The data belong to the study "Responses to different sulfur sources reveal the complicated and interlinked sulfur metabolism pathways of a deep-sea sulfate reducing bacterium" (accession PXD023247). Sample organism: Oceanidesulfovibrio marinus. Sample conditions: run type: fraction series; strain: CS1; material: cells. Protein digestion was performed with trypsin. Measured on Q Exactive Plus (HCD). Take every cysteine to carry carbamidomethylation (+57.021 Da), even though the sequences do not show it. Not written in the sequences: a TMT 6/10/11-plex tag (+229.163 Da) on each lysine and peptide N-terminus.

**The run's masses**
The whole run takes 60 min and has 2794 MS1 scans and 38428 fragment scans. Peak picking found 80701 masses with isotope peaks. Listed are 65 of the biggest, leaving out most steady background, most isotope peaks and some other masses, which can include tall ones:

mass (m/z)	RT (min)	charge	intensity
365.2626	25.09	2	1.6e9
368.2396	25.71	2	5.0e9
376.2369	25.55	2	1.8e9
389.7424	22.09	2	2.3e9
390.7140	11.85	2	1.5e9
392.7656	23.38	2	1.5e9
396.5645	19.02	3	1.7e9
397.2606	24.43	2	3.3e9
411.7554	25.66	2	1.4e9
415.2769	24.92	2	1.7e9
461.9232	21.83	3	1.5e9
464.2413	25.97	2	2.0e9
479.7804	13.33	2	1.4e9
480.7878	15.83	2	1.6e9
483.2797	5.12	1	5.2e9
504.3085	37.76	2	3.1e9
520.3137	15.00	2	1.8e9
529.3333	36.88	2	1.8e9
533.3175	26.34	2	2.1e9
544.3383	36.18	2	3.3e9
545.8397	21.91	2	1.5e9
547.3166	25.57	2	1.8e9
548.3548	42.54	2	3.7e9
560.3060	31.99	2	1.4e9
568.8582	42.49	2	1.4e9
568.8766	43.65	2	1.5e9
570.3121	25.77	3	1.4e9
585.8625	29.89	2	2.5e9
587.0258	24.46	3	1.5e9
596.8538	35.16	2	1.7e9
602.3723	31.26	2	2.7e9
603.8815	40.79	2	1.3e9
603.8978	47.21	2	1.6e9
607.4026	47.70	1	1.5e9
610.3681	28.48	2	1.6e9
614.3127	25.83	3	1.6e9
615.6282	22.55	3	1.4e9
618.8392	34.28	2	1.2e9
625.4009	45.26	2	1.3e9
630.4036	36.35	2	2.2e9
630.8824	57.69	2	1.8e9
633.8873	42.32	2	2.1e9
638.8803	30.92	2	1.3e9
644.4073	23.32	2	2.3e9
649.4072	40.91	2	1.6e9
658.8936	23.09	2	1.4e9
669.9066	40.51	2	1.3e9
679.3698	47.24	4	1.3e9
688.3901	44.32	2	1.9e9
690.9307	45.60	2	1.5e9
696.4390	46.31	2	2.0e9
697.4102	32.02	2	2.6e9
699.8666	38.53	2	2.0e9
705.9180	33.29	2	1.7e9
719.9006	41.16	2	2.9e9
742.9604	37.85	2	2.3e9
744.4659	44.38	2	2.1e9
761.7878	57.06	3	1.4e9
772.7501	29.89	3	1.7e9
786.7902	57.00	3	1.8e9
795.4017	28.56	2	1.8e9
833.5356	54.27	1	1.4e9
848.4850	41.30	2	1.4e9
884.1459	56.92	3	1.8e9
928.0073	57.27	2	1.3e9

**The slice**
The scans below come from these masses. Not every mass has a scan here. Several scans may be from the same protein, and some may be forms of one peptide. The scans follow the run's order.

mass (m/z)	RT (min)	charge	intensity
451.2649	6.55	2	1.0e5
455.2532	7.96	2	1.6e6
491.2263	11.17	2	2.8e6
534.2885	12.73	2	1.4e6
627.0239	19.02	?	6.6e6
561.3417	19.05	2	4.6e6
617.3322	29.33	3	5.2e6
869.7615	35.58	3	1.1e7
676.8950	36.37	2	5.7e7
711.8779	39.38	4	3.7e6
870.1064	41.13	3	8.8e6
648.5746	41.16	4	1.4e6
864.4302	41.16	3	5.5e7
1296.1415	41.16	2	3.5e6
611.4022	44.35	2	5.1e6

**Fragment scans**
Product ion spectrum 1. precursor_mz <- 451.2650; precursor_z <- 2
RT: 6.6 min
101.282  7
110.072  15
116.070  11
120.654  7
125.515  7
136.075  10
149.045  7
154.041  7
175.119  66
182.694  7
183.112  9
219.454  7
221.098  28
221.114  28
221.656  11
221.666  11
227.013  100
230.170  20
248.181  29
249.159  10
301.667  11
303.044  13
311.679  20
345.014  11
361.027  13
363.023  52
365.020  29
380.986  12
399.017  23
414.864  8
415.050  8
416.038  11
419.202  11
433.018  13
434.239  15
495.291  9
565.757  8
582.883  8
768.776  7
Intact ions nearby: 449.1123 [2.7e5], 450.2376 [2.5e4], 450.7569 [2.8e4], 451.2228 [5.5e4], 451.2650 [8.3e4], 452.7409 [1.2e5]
Proposed sequence: no peptide assigned

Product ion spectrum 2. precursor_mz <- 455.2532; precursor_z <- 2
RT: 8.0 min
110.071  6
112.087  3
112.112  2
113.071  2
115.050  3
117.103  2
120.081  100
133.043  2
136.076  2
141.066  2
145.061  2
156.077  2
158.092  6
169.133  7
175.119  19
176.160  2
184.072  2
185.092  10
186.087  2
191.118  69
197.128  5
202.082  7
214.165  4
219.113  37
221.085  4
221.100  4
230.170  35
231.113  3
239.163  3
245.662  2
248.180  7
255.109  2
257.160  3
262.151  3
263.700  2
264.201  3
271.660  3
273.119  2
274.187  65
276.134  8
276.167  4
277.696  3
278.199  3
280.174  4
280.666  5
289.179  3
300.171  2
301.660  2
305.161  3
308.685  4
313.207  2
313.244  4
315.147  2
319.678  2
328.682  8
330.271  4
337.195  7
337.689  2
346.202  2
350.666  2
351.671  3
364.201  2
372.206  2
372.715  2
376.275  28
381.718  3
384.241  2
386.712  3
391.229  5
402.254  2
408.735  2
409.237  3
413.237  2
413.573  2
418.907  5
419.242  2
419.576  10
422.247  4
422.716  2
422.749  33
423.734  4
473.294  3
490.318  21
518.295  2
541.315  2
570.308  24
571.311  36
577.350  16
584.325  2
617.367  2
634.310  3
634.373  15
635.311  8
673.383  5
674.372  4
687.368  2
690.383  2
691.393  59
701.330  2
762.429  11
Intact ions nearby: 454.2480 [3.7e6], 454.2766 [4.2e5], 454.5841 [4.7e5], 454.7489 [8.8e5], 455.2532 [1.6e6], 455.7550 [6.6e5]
Proposed sequence: unknown

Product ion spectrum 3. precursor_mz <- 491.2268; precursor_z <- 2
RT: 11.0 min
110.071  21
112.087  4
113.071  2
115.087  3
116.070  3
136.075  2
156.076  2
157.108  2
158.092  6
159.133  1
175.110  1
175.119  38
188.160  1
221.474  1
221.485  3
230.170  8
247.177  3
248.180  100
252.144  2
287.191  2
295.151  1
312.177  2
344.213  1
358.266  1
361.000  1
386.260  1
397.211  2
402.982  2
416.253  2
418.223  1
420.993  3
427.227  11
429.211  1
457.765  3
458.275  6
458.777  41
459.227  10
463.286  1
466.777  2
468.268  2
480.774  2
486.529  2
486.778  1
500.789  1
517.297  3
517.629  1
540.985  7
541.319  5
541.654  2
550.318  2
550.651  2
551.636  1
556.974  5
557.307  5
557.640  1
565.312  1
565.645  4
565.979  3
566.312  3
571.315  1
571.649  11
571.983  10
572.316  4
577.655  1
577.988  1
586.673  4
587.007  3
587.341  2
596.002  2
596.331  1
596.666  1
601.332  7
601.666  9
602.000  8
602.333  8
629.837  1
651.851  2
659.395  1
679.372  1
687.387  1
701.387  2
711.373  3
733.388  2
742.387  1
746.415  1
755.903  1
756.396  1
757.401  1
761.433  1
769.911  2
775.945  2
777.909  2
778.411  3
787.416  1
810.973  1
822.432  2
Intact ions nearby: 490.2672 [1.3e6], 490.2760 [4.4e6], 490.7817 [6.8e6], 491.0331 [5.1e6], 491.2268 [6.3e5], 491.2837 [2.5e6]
Proposed sequence: not identified

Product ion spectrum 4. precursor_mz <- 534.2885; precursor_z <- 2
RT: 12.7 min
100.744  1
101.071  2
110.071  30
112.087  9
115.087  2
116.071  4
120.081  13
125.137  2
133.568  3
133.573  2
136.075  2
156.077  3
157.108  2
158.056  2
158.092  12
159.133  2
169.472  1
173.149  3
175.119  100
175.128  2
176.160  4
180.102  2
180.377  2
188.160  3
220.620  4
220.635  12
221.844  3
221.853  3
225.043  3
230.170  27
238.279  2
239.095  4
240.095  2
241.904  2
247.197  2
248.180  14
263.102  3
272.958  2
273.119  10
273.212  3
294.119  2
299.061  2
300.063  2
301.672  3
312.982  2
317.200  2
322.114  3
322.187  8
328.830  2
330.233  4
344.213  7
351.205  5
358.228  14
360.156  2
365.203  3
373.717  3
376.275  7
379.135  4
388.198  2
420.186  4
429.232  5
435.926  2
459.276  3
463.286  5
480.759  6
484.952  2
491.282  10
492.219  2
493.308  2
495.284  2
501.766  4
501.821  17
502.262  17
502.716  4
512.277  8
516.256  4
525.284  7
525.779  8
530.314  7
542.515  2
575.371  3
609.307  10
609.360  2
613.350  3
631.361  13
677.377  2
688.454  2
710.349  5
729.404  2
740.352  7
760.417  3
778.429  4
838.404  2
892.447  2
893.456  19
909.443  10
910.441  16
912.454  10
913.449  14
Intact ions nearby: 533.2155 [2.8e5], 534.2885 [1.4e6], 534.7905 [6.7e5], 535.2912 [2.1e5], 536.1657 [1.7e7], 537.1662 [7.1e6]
Proposed sequence: QTATFDR 0.98
Protein: Sigma-54-dependent Fis family transcriptional regulator (DQK91_19385, A0A6P1ZC68)
Fragment assignments: y(1) = 175.119 | y(6) = 710.349 | b(1) = 358.228 | b(2) = 459.276 | b(3) = 530.314 | b(4) = 631.361 | b(5) = 778.429 | b(6) = 893.456 | y(1)-H2O = 157.108 | y(1)-NH3 = 158.092 | y(2)-NH3 = 273.119 | y(3)-NH3 = 420.186 | b(4)-H2O = 613.350 | b(5)-H2O = 760.417 | a(1) = 330.233 | prec-H2O++ = 525.284 | prec-NH3++ = 525.779 | imm Q = 101.071 | imm R-NH3 = 112.087 | imm F = 120.081 | tag ion = 230.170

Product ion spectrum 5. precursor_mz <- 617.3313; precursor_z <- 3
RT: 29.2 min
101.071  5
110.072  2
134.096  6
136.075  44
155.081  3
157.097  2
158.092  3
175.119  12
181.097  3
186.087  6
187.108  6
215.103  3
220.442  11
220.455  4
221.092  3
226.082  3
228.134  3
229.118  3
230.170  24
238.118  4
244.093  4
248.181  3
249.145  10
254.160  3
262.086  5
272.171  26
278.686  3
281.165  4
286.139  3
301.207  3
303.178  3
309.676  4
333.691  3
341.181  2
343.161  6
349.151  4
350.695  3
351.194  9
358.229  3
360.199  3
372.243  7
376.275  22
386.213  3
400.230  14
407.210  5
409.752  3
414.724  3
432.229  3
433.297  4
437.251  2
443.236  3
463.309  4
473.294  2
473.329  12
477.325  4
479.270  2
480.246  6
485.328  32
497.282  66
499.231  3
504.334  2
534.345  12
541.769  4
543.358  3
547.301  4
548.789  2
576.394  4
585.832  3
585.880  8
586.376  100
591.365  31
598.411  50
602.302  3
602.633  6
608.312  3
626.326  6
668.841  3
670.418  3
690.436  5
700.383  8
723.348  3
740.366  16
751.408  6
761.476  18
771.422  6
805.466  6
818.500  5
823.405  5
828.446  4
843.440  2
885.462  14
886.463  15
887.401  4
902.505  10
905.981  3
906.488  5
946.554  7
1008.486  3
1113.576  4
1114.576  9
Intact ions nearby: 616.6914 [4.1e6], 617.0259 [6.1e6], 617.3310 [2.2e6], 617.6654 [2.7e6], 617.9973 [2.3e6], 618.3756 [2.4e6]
Proposed sequence: no reliable match

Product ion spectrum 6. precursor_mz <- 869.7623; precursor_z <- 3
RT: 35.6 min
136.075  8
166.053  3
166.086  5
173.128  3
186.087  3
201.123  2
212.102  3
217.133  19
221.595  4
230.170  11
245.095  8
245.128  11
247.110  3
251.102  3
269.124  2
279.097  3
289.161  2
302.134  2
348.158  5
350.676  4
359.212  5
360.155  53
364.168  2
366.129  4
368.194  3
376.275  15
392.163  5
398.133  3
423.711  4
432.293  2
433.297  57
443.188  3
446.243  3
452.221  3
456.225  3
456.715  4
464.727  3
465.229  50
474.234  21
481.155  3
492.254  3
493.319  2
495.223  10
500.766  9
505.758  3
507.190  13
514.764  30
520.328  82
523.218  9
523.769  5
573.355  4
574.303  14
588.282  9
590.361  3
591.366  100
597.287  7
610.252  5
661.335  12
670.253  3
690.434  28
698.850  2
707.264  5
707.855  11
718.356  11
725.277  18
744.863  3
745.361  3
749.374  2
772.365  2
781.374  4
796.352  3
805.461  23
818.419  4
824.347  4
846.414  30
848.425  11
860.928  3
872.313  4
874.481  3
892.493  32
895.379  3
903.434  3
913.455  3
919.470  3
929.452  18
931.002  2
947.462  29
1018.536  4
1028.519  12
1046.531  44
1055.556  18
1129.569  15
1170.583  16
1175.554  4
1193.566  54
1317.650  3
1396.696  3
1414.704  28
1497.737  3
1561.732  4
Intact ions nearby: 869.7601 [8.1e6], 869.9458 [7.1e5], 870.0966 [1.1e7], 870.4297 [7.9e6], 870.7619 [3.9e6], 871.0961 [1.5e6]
Proposed sequence: ESQSGQTVM[Oxidation]PFDYSDVASGK 0.99
Protein: Polysaccharide export protein (DQK91_20355, A0A6P1ZE79)
Fragment assignments: y(1) = 376.275 | y(2) = 433.297 | y(3) = 520.328 | y(4) = 591.366 | y(5) = 690.434 | y(6) = 805.461 | y(7) = 892.493 | y(8) = 1055.556 | y(9) = 1170.583 | y(10) = 1317.650 | y(11) = 1414.704 | y(11)++ = 707.855 | y(12) = 1561.732 | y(12)++ = 781.374 | b(1) = 359.212 | b(2) = 446.243 | b(3) = 574.303 | b(4) = 661.335 | b(5) = 718.356 | b(6) = 846.414 | b(7) = 947.462 | b(8) = 1046.531 | b(9) = 1193.566 | y(4)-H2O = 573.355 | y(7)-H2O = 874.481 | y(11)-H2O = 1396.696 | y(11)-H2O++ = 698.850 | y(12)-CH4SO = 1497.737 | y(12)-CH4SO++ = 749.374 | y(12)-H2O++ = 772.365 | b(7)-H2O = 929.452 | b(8)-H2O = 1028.519 | b(9)-CH4SO = 1129.569 | b(9)-H2O = 1175.554 | a(6) = 818.419 | a(7) = 919.470 | a(8) = 1018.536 | prec-CH4SO+++ = 848.425 | internal TV-CO = 173.128 | internal GQ = 186.087 | internal TV = 201.123 | internal PF-CO = 217.133 | internal M[Oxidation]P = 245.095 | internal PF = 245.128 | internal VM[Oxidation] = 247.110 | internal YS = 251.102 | internal DY = 279.097 | internal SDV = 302.134 | internal TVM[Oxidation] = 348.158 | internal PFD = 360.155 | internal DYS = 366.129 | internal M[Oxidation]PF = 392.163 | internal DYSD = 481.155 | internal M[Oxidation]PFD = 507.190 | internal PFDY = 523.218 | internal PFDYS = 610.252 | internal PFDYSD = 725.277 | imm Y = 136.075 | tag ion = 230.170

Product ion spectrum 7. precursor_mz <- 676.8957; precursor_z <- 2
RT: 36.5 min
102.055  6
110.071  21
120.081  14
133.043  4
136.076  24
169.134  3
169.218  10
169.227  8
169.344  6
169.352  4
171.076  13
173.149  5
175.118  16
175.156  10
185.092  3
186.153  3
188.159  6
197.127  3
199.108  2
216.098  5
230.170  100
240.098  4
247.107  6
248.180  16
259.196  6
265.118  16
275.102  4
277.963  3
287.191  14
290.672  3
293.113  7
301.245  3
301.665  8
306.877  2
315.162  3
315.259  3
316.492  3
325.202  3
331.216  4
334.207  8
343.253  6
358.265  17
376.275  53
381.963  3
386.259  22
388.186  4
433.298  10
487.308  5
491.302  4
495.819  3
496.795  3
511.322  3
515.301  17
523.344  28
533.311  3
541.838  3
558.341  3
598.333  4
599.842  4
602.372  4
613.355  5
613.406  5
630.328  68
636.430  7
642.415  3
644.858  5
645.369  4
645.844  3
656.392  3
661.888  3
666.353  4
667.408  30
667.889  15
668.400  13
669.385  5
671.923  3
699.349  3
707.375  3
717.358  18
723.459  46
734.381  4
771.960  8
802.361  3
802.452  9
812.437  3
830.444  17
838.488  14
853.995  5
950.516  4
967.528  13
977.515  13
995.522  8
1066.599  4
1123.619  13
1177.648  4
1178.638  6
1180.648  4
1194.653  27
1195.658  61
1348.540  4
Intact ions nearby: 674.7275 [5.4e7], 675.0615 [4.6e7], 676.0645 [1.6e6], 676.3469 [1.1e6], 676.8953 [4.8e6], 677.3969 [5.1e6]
Proposed sequence: GVEDSIFK 0.99
Protein: Outer membrane lipoprotein-sorting protein (E8L03_18695, A0ABX6NJH0)
Fragment assignments: y(1) = 376.275 | y(2) = 523.344 | y(3) = 636.430 | y(4) = 723.459 | y(5) = 838.488 | y(6) = 967.528 | y(7) = 1066.599 | b(1) = 287.191 | b(2) = 386.259 | b(3) = 515.301 | b(4) = 630.328 | b(5) = 717.358 | b(6) = 830.444 | b(7) = 977.515 | b(5)-H2O = 699.349 | b(6)-H2O = 812.437 | a(1) = 259.196 | a(2) = 358.265 | a(3) = 487.308 | a(6) = 802.452 | prec-H2O++ = 667.889 | imm E = 102.055 | imm F = 120.081 | tag ion = 230.170

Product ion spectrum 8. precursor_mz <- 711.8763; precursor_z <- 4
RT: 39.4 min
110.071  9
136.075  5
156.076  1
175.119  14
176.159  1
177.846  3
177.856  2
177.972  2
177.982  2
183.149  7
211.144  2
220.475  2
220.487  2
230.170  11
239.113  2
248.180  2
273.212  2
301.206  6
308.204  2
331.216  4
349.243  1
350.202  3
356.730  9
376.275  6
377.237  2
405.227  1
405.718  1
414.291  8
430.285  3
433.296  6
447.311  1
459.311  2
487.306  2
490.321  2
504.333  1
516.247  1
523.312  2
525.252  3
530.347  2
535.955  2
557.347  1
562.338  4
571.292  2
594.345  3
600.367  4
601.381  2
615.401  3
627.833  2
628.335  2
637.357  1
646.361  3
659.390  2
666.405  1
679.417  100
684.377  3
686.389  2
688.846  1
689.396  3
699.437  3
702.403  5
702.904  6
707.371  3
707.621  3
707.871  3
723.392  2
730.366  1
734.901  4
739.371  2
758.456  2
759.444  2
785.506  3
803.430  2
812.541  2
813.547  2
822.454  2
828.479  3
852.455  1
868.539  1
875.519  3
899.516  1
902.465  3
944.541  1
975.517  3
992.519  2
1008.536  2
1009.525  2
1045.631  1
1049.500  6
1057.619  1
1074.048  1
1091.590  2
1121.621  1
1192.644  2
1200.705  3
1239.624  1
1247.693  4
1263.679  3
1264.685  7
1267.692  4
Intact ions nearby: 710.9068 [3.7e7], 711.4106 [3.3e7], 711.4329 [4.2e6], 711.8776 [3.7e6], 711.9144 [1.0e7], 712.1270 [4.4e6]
Proposed sequence: SDTILTDYTHTIIGQEQHEGK 0.99
Protein: Outer membrane lipoprotein-sorting protein (E8L03_18695, A0ABX6NJH0)
Fragment assignments: y(1) = 376.275 | y(2) = 433.296 | y(3) = 562.338 | y(4)++ = 350.202 | y(8)++ = 571.292 | y(9)++ = 627.833 | y(10)++ = 684.377 | y(11)++ = 734.901 | y(12)++ = 803.430 | y(12)+++ = 535.955 | b(4) = 646.361 | b(5) = 759.444 | b(7) = 975.517 | b(9) = 1239.624 | b(10)++ = 688.846 | b(11)++ = 739.371 | b(13)++ = 852.455 | b(16)++ = 1009.525 | y(5)-H2O++ = 405.227 | y(5)-NH3++ = 405.718 | b(11)-H2O++ = 730.366 | prec-H2O++++ = 707.371 | prec-NH3++++ = 707.621 | imm H = 110.071 | imm Y = 136.075 | tag ion = 230.170 | y(9)++ iso1 = 628.335 | prec-NH3++++ iso1 = 707.871
Looks chimeric with: DVIETDM[Oxidation]PIYPPAAK (3+, m/z 712.06): y(2) = 447.311 | b(3) = 557.347 | y(4) = 615.401 | b(4) = 686.389 | y(6) = 875.519 | b(6) = 902.465 | b(7) = 1049.500

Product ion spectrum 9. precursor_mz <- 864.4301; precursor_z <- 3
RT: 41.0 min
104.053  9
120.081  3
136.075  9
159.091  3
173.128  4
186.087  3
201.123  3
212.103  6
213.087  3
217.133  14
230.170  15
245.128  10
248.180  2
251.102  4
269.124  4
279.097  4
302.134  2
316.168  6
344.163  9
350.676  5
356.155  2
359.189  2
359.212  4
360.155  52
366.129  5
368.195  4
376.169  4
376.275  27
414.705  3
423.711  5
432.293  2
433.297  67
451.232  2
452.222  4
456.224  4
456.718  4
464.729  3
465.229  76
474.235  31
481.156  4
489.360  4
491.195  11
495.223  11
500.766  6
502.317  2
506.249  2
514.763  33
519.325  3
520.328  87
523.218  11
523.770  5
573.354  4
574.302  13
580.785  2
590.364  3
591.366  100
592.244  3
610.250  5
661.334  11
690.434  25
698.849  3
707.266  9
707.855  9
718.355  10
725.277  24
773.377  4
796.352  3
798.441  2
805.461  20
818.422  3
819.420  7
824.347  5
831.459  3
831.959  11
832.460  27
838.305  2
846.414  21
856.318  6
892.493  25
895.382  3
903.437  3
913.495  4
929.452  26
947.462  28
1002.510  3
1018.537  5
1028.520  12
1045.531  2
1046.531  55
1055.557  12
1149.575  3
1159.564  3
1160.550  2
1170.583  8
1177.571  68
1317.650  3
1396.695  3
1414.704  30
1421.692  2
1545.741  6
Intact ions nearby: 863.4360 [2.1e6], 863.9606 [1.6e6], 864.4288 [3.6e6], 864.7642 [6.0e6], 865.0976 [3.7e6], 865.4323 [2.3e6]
Relative to scan 6, this peptide measures about 16.00 Da lighter. Shared peaks include scan 6's y(5), y(6), y(7), y(8), y(9), y(10), y(11) and y(11)++. Shifted by that mass, divided by the ion's charge: that scan's b(9) to 1177.571, y(12) to 1545.741, y(12)++ to 773.377.
Proposed sequence: ESQSGQTVMPFDYSDVASGK 0.99
Protein: Polysaccharide export protein (DQK91_20355, A0A6P1ZE79)
Fragment assignments: y(1) = 376.275 | y(2) = 433.297 | y(3) = 520.328 | y(4) = 591.366 | y(5) = 690.434 | y(6) = 805.461 | y(7) = 892.493 | y(8) = 1055.557 | y(9) = 1170.583 | y(10) = 1317.650 | y(11) = 1414.704 | y(11)++ = 707.855 | y(12) = 1545.741 | y(12)++ = 773.377 | b(1) = 359.212 | b(3) = 574.302 | b(4) = 661.334 | b(5) = 718.355 | b(6) = 846.414 | b(7) = 947.462 | b(8) = 1046.531 | b(9) = 1177.571 | b(11) = 1421.692 | y(3)-H2O = 502.317 | y(4)-H2O = 573.354 | y(11)-H2O = 1396.695 | y(11)-H2O++ = 698.849 | b(7)-H2O = 929.452 | b(8)-H2O = 1028.520 | b(9)-H2O = 1159.564 | b(9)-NH3 = 1160.550 | a(6) = 818.422 | a(8) = 1018.537 | a(9) = 1149.575 | internal TV-CO = 173.128 | internal GQ = 186.087 | internal TV = 201.123 | internal PF-CO = 217.133 | internal PF = 245.128 | internal YS = 251.102 | internal DY = 279.097 | internal SDV = 302.134 | internal PFD = 360.155 | internal DYS = 366.129 | internal MPF = 376.169 | internal DYSD = 481.156 | internal MPFD = 491.195 | internal PFDY = 523.218 | internal PFDYS = 610.250 | internal PFDYSD = 725.277 | imm M = 104.053 | imm F = 120.081 | imm Y = 136.075 | tag ion = 230.170

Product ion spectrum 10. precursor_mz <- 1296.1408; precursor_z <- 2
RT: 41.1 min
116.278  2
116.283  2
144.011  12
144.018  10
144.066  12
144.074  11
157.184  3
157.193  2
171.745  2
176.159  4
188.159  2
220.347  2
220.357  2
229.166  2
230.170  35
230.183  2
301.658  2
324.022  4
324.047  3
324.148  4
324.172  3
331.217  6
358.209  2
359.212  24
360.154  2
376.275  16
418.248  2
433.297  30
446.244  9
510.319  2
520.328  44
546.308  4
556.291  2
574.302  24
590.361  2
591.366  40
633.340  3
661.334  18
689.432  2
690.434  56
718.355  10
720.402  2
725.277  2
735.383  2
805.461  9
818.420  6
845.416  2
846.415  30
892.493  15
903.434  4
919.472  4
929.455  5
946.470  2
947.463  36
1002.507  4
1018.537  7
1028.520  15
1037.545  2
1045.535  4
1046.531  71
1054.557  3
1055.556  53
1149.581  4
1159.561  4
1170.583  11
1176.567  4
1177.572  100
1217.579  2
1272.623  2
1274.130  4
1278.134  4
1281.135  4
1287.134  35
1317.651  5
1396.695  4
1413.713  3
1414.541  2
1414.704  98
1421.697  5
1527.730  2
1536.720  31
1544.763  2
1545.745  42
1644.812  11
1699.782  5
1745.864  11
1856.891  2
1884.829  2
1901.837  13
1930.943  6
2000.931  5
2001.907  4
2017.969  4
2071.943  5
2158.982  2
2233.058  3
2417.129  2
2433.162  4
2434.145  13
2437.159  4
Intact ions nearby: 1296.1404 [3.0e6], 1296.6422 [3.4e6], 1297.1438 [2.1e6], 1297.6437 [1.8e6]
Same neutral mass as scan 9, in a different charge state and at about the same time. Recurring here: scan 9's y(5), y(6), y(7), y(8), y(9), y(10), y(11) and y(12).
Proposed sequence: ESQSGQTVMPFDYSDVASGK 0.99
Protein: Polysaccharide export protein (DQK91_20355, A0A6P1ZE79)
Fragment assignments: y(1) = 376.275 | y(2) = 433.297 | y(3) = 520.328 | y(4) = 591.366 | y(5) = 690.434 | y(6) = 805.461 | y(7) = 892.493 | y(8) = 1055.556 | y(9) = 1170.583 | y(10) = 1317.651 | y(11) = 1414.704 | y(12) = 1545.745 | y(13) = 1644.812 | y(14) = 1745.864 | y(16) = 1930.943 | y(17) = 2017.969 | y(19) = 2233.058 | b(1) = 359.212 | b(2) = 446.244 | b(3) = 574.302 | b(4) = 661.334 | b(5) = 718.355 | b(6) = 846.415 | b(7) = 947.463 | b(8) = 1046.531 | b(9) = 1177.572 | b(11) = 1421.697 | b(12) = 1536.720 | b(13) = 1699.782 | b(15) = 1901.837 | b(17) = 2071.943 | b(18) = 2158.982 | y(8)-H2O = 1037.545 | y(11)-H2O = 1396.695 | y(12)-H2O = 1527.730 | y(15)-NH3 = 1856.891 | b(3)-H2O = 556.291 | b(7)-H2O = 929.455 | b(8)-H2O = 1028.520 | b(9)-H2O = 1159.561 | b(15)-NH3 = 1884.829 | a(1) = 331.217 | a(2) = 418.248 | a(3) = 546.308 | a(4) = 633.340 | a(6) = 818.420 | a(7) = 919.472 | a(8) = 1018.537 | a(9) = 1149.581 | prec-H2O++ = 1287.134 | internal PFD = 360.154 | internal PFDYSD = 725.277 | tag ion = 230.170

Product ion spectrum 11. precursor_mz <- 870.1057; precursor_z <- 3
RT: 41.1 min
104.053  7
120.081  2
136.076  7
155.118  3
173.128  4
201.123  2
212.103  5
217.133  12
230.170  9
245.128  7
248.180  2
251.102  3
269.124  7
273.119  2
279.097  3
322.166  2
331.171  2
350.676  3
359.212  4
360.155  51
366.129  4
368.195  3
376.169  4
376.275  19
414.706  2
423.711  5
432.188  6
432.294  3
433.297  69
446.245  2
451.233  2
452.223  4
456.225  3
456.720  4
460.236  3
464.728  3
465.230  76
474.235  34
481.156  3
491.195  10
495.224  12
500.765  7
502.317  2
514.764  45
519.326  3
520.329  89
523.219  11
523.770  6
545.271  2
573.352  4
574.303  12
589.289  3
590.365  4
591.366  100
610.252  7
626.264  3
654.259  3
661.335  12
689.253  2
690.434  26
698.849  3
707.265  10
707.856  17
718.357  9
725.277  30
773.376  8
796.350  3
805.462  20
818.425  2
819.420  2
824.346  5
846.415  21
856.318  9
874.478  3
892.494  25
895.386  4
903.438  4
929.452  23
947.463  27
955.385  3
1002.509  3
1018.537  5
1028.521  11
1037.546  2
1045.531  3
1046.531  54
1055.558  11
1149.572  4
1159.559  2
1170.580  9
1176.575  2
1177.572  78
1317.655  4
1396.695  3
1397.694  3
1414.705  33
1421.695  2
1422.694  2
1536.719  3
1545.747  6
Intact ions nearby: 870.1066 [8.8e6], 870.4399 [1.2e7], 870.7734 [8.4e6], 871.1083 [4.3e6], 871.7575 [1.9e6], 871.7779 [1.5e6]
Proposed sequence: ESQSGQTVM[Oxidation]PFDYSDVASGK isolated at M+1 0.85
Protein: Polysaccharide export protein (DQK91_20355, A0A6P1ZE79)
Fragment assignments: y(1) = 376.275 | y(2) = 433.297 | y(3) = 520.329 | y(4) = 591.366 | y(5) = 690.434 | y(6) = 805.462 | y(7) = 892.494 | y(8) = 1055.558 | y(9) = 1170.580 | y(10) = 1317.655 | y(11) = 1414.705 | y(11)++ = 707.856 | b(1) = 359.212 | b(2) = 446.245 | b(3) = 574.303 | b(4) = 661.335 | b(5) = 718.357 | b(6) = 846.415 | b(7) = 947.463 | b(8) = 1046.531 | y(3)-H2O = 502.317 | y(4)-H2O = 573.352 | y(7)-H2O = 874.478 | y(8)-H2O = 1037.546 | y(11)-H2O = 1396.695 | y(11)-H2O++ = 698.849 | b(7)-H2O = 929.452 | b(8)-H2O = 1028.521 | a(6) = 818.425 | a(8) = 1018.537 | internal TV-CO = 173.128 | internal TV = 201.123 | internal PF-CO = 217.133 | internal PF = 245.128 | internal YS = 251.102 | internal QSG = 273.119 | internal DY = 279.097 | internal PFD = 360.155 | internal DYS = 366.129 | internal DYSD = 481.156 | internal PFDY = 523.219 | internal PFDYS = 610.252 | internal PFDYSD = 725.277 | imm M = 104.053 | imm F = 120.081 | imm Y = 136.076 | tag ion = 230.170 | y(11)-H2O iso1 = 1397.694

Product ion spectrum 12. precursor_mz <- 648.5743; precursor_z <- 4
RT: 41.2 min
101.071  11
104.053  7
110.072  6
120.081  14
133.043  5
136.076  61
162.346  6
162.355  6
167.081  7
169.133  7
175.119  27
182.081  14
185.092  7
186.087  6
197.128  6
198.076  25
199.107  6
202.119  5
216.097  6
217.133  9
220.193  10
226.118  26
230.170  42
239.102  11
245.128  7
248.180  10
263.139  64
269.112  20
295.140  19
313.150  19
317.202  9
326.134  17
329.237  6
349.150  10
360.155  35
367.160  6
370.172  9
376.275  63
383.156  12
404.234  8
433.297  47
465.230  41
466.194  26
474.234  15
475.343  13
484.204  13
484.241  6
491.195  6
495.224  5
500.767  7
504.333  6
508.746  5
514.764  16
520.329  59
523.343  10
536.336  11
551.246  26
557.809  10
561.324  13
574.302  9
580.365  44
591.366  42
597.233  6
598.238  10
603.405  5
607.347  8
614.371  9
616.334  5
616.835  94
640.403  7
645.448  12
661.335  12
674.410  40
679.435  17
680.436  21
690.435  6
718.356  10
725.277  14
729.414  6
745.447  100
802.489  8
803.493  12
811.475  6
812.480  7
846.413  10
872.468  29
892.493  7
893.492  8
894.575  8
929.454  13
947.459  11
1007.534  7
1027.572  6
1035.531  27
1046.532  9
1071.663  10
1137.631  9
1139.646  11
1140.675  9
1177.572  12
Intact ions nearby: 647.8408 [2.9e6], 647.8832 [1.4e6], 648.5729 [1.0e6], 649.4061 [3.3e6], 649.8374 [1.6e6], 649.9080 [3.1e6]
The same neutral mass as scan 9, in a different charge state and at about the same time. Shared peaks include scan 9's b(8), b(9), y(1), y(2), y(3), y(4), y(5) and y(7).
Proposed sequence: ESQSGQTVMPFDYSDVASGK 0.99
Protein: Polysaccharide export protein (DQK91_20355, A0A6P1ZE79)
Fragment assignments: y(1) = 376.275 | y(2) = 433.297 | y(3) = 520.329 | y(4) = 591.366 | y(5) = 690.435 | y(7) = 892.493 | b(3) = 574.302 | b(4) = 661.335 | b(5) = 718.356 | b(6) = 846.413 | b(7) = 947.459 | b(8) = 1046.532 | b(9) = 1177.572 | b(7)-H2O = 929.454 | internal ASG = 216.097 | internal PFD = 360.155 | internal MPFD = 491.195 | internal PFDYSD = 725.277 | imm Q = 101.071 | imm M = 104.053 | imm F = 120.081 | imm Y = 136.076 | tag ion = 230.170

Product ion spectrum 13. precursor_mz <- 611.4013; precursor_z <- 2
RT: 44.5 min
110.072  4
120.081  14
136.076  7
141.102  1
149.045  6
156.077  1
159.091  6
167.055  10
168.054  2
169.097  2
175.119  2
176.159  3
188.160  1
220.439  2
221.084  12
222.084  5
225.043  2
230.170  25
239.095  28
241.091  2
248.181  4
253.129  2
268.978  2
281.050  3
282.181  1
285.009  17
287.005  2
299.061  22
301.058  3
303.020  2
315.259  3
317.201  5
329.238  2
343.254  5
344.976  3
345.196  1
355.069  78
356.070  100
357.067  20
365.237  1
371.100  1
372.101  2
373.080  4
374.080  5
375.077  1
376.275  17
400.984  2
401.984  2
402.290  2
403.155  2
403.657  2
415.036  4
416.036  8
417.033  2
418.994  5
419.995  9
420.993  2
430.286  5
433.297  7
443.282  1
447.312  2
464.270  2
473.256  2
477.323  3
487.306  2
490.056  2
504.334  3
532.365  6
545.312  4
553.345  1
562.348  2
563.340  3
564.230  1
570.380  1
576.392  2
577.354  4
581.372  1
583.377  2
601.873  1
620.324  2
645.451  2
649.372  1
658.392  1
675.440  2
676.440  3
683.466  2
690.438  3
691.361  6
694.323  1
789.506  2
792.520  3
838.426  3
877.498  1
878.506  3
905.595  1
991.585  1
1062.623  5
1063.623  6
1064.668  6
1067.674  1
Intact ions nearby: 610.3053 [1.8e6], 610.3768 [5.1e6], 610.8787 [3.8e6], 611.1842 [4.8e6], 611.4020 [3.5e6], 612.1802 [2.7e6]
Proposed sequence: SIFIVGK 0.90
Protein: Polysaccharide export protein (DQK91_20355, A0A6P1ZE79)
Fragment assignments: y(1) = 376.275 | y(2) = 433.297 | y(3) = 532.365 | y(4) = 645.451 | y(5) = 792.520 | y(6) = 905.595 | b(1) = 317.201 | b(2) = 430.286 | b(3) = 577.354 | b(4) = 690.438 | b(5) = 789.506 | a(2) = 402.290 | imm F = 120.081 | tag ion = 230.170

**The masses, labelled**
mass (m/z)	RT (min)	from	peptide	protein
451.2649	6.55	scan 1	not assigned	-
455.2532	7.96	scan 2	not assigned	-
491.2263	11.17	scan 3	not assigned	-
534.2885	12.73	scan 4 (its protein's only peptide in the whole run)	QTATFDR	Sigma-54-dependent Fis family transcriptional regulator (A0A6P1ZC68) (rests on one peptide)
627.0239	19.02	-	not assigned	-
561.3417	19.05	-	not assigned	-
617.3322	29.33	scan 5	not assigned	-
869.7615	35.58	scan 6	ESQSGQTVM[Oxidation]PFDYSDVASGK	Polysaccharide export protein (A0A6P1ZE79)
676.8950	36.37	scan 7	GVEDSIFK	Outer membrane lipoprotein-sorting protein (A0ABX6NJH0)
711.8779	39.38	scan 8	SDTILTDYTHTIIGQEQHEGK	Outer membrane lipoprotein-sorting protein (A0ABX6NJH0)
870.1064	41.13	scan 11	ESQSGQTVM[Oxidation]PFDYSDVASGK isolated at M+1	Polysaccharide export protein (A0A6P1ZE79)
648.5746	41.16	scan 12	ESQSGQTVMPFDYSDVASGK	Polysaccharide export protein (A0A6P1ZE79)
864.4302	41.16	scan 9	ESQSGQTVMPFDYSDVASGK	Polysaccharide export protein (A0A6P1ZE79)
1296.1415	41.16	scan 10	ESQSGQTVMPFDYSDVASGK	Polysaccharide export protein (A0A6P1ZE79)
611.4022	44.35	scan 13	SIFIVGK	Polysaccharide export protein (A0A6P1ZE79)

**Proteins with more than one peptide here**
- Scans 6, 9, 10, 11, 12 and 13: 2 peptides of Polysaccharide export protein (DQK91_20355, A0A6P1ZE79). These scans cover residues 118-124 and 162-181 of its 198 residues.
- Scans 7 and 8: 2 peptides of Outer membrane lipoprotein-sorting protein (E8L03_18695, A0ABX6NJH0). These scans cover residues 68-75 and 129-149 of its 252 residues.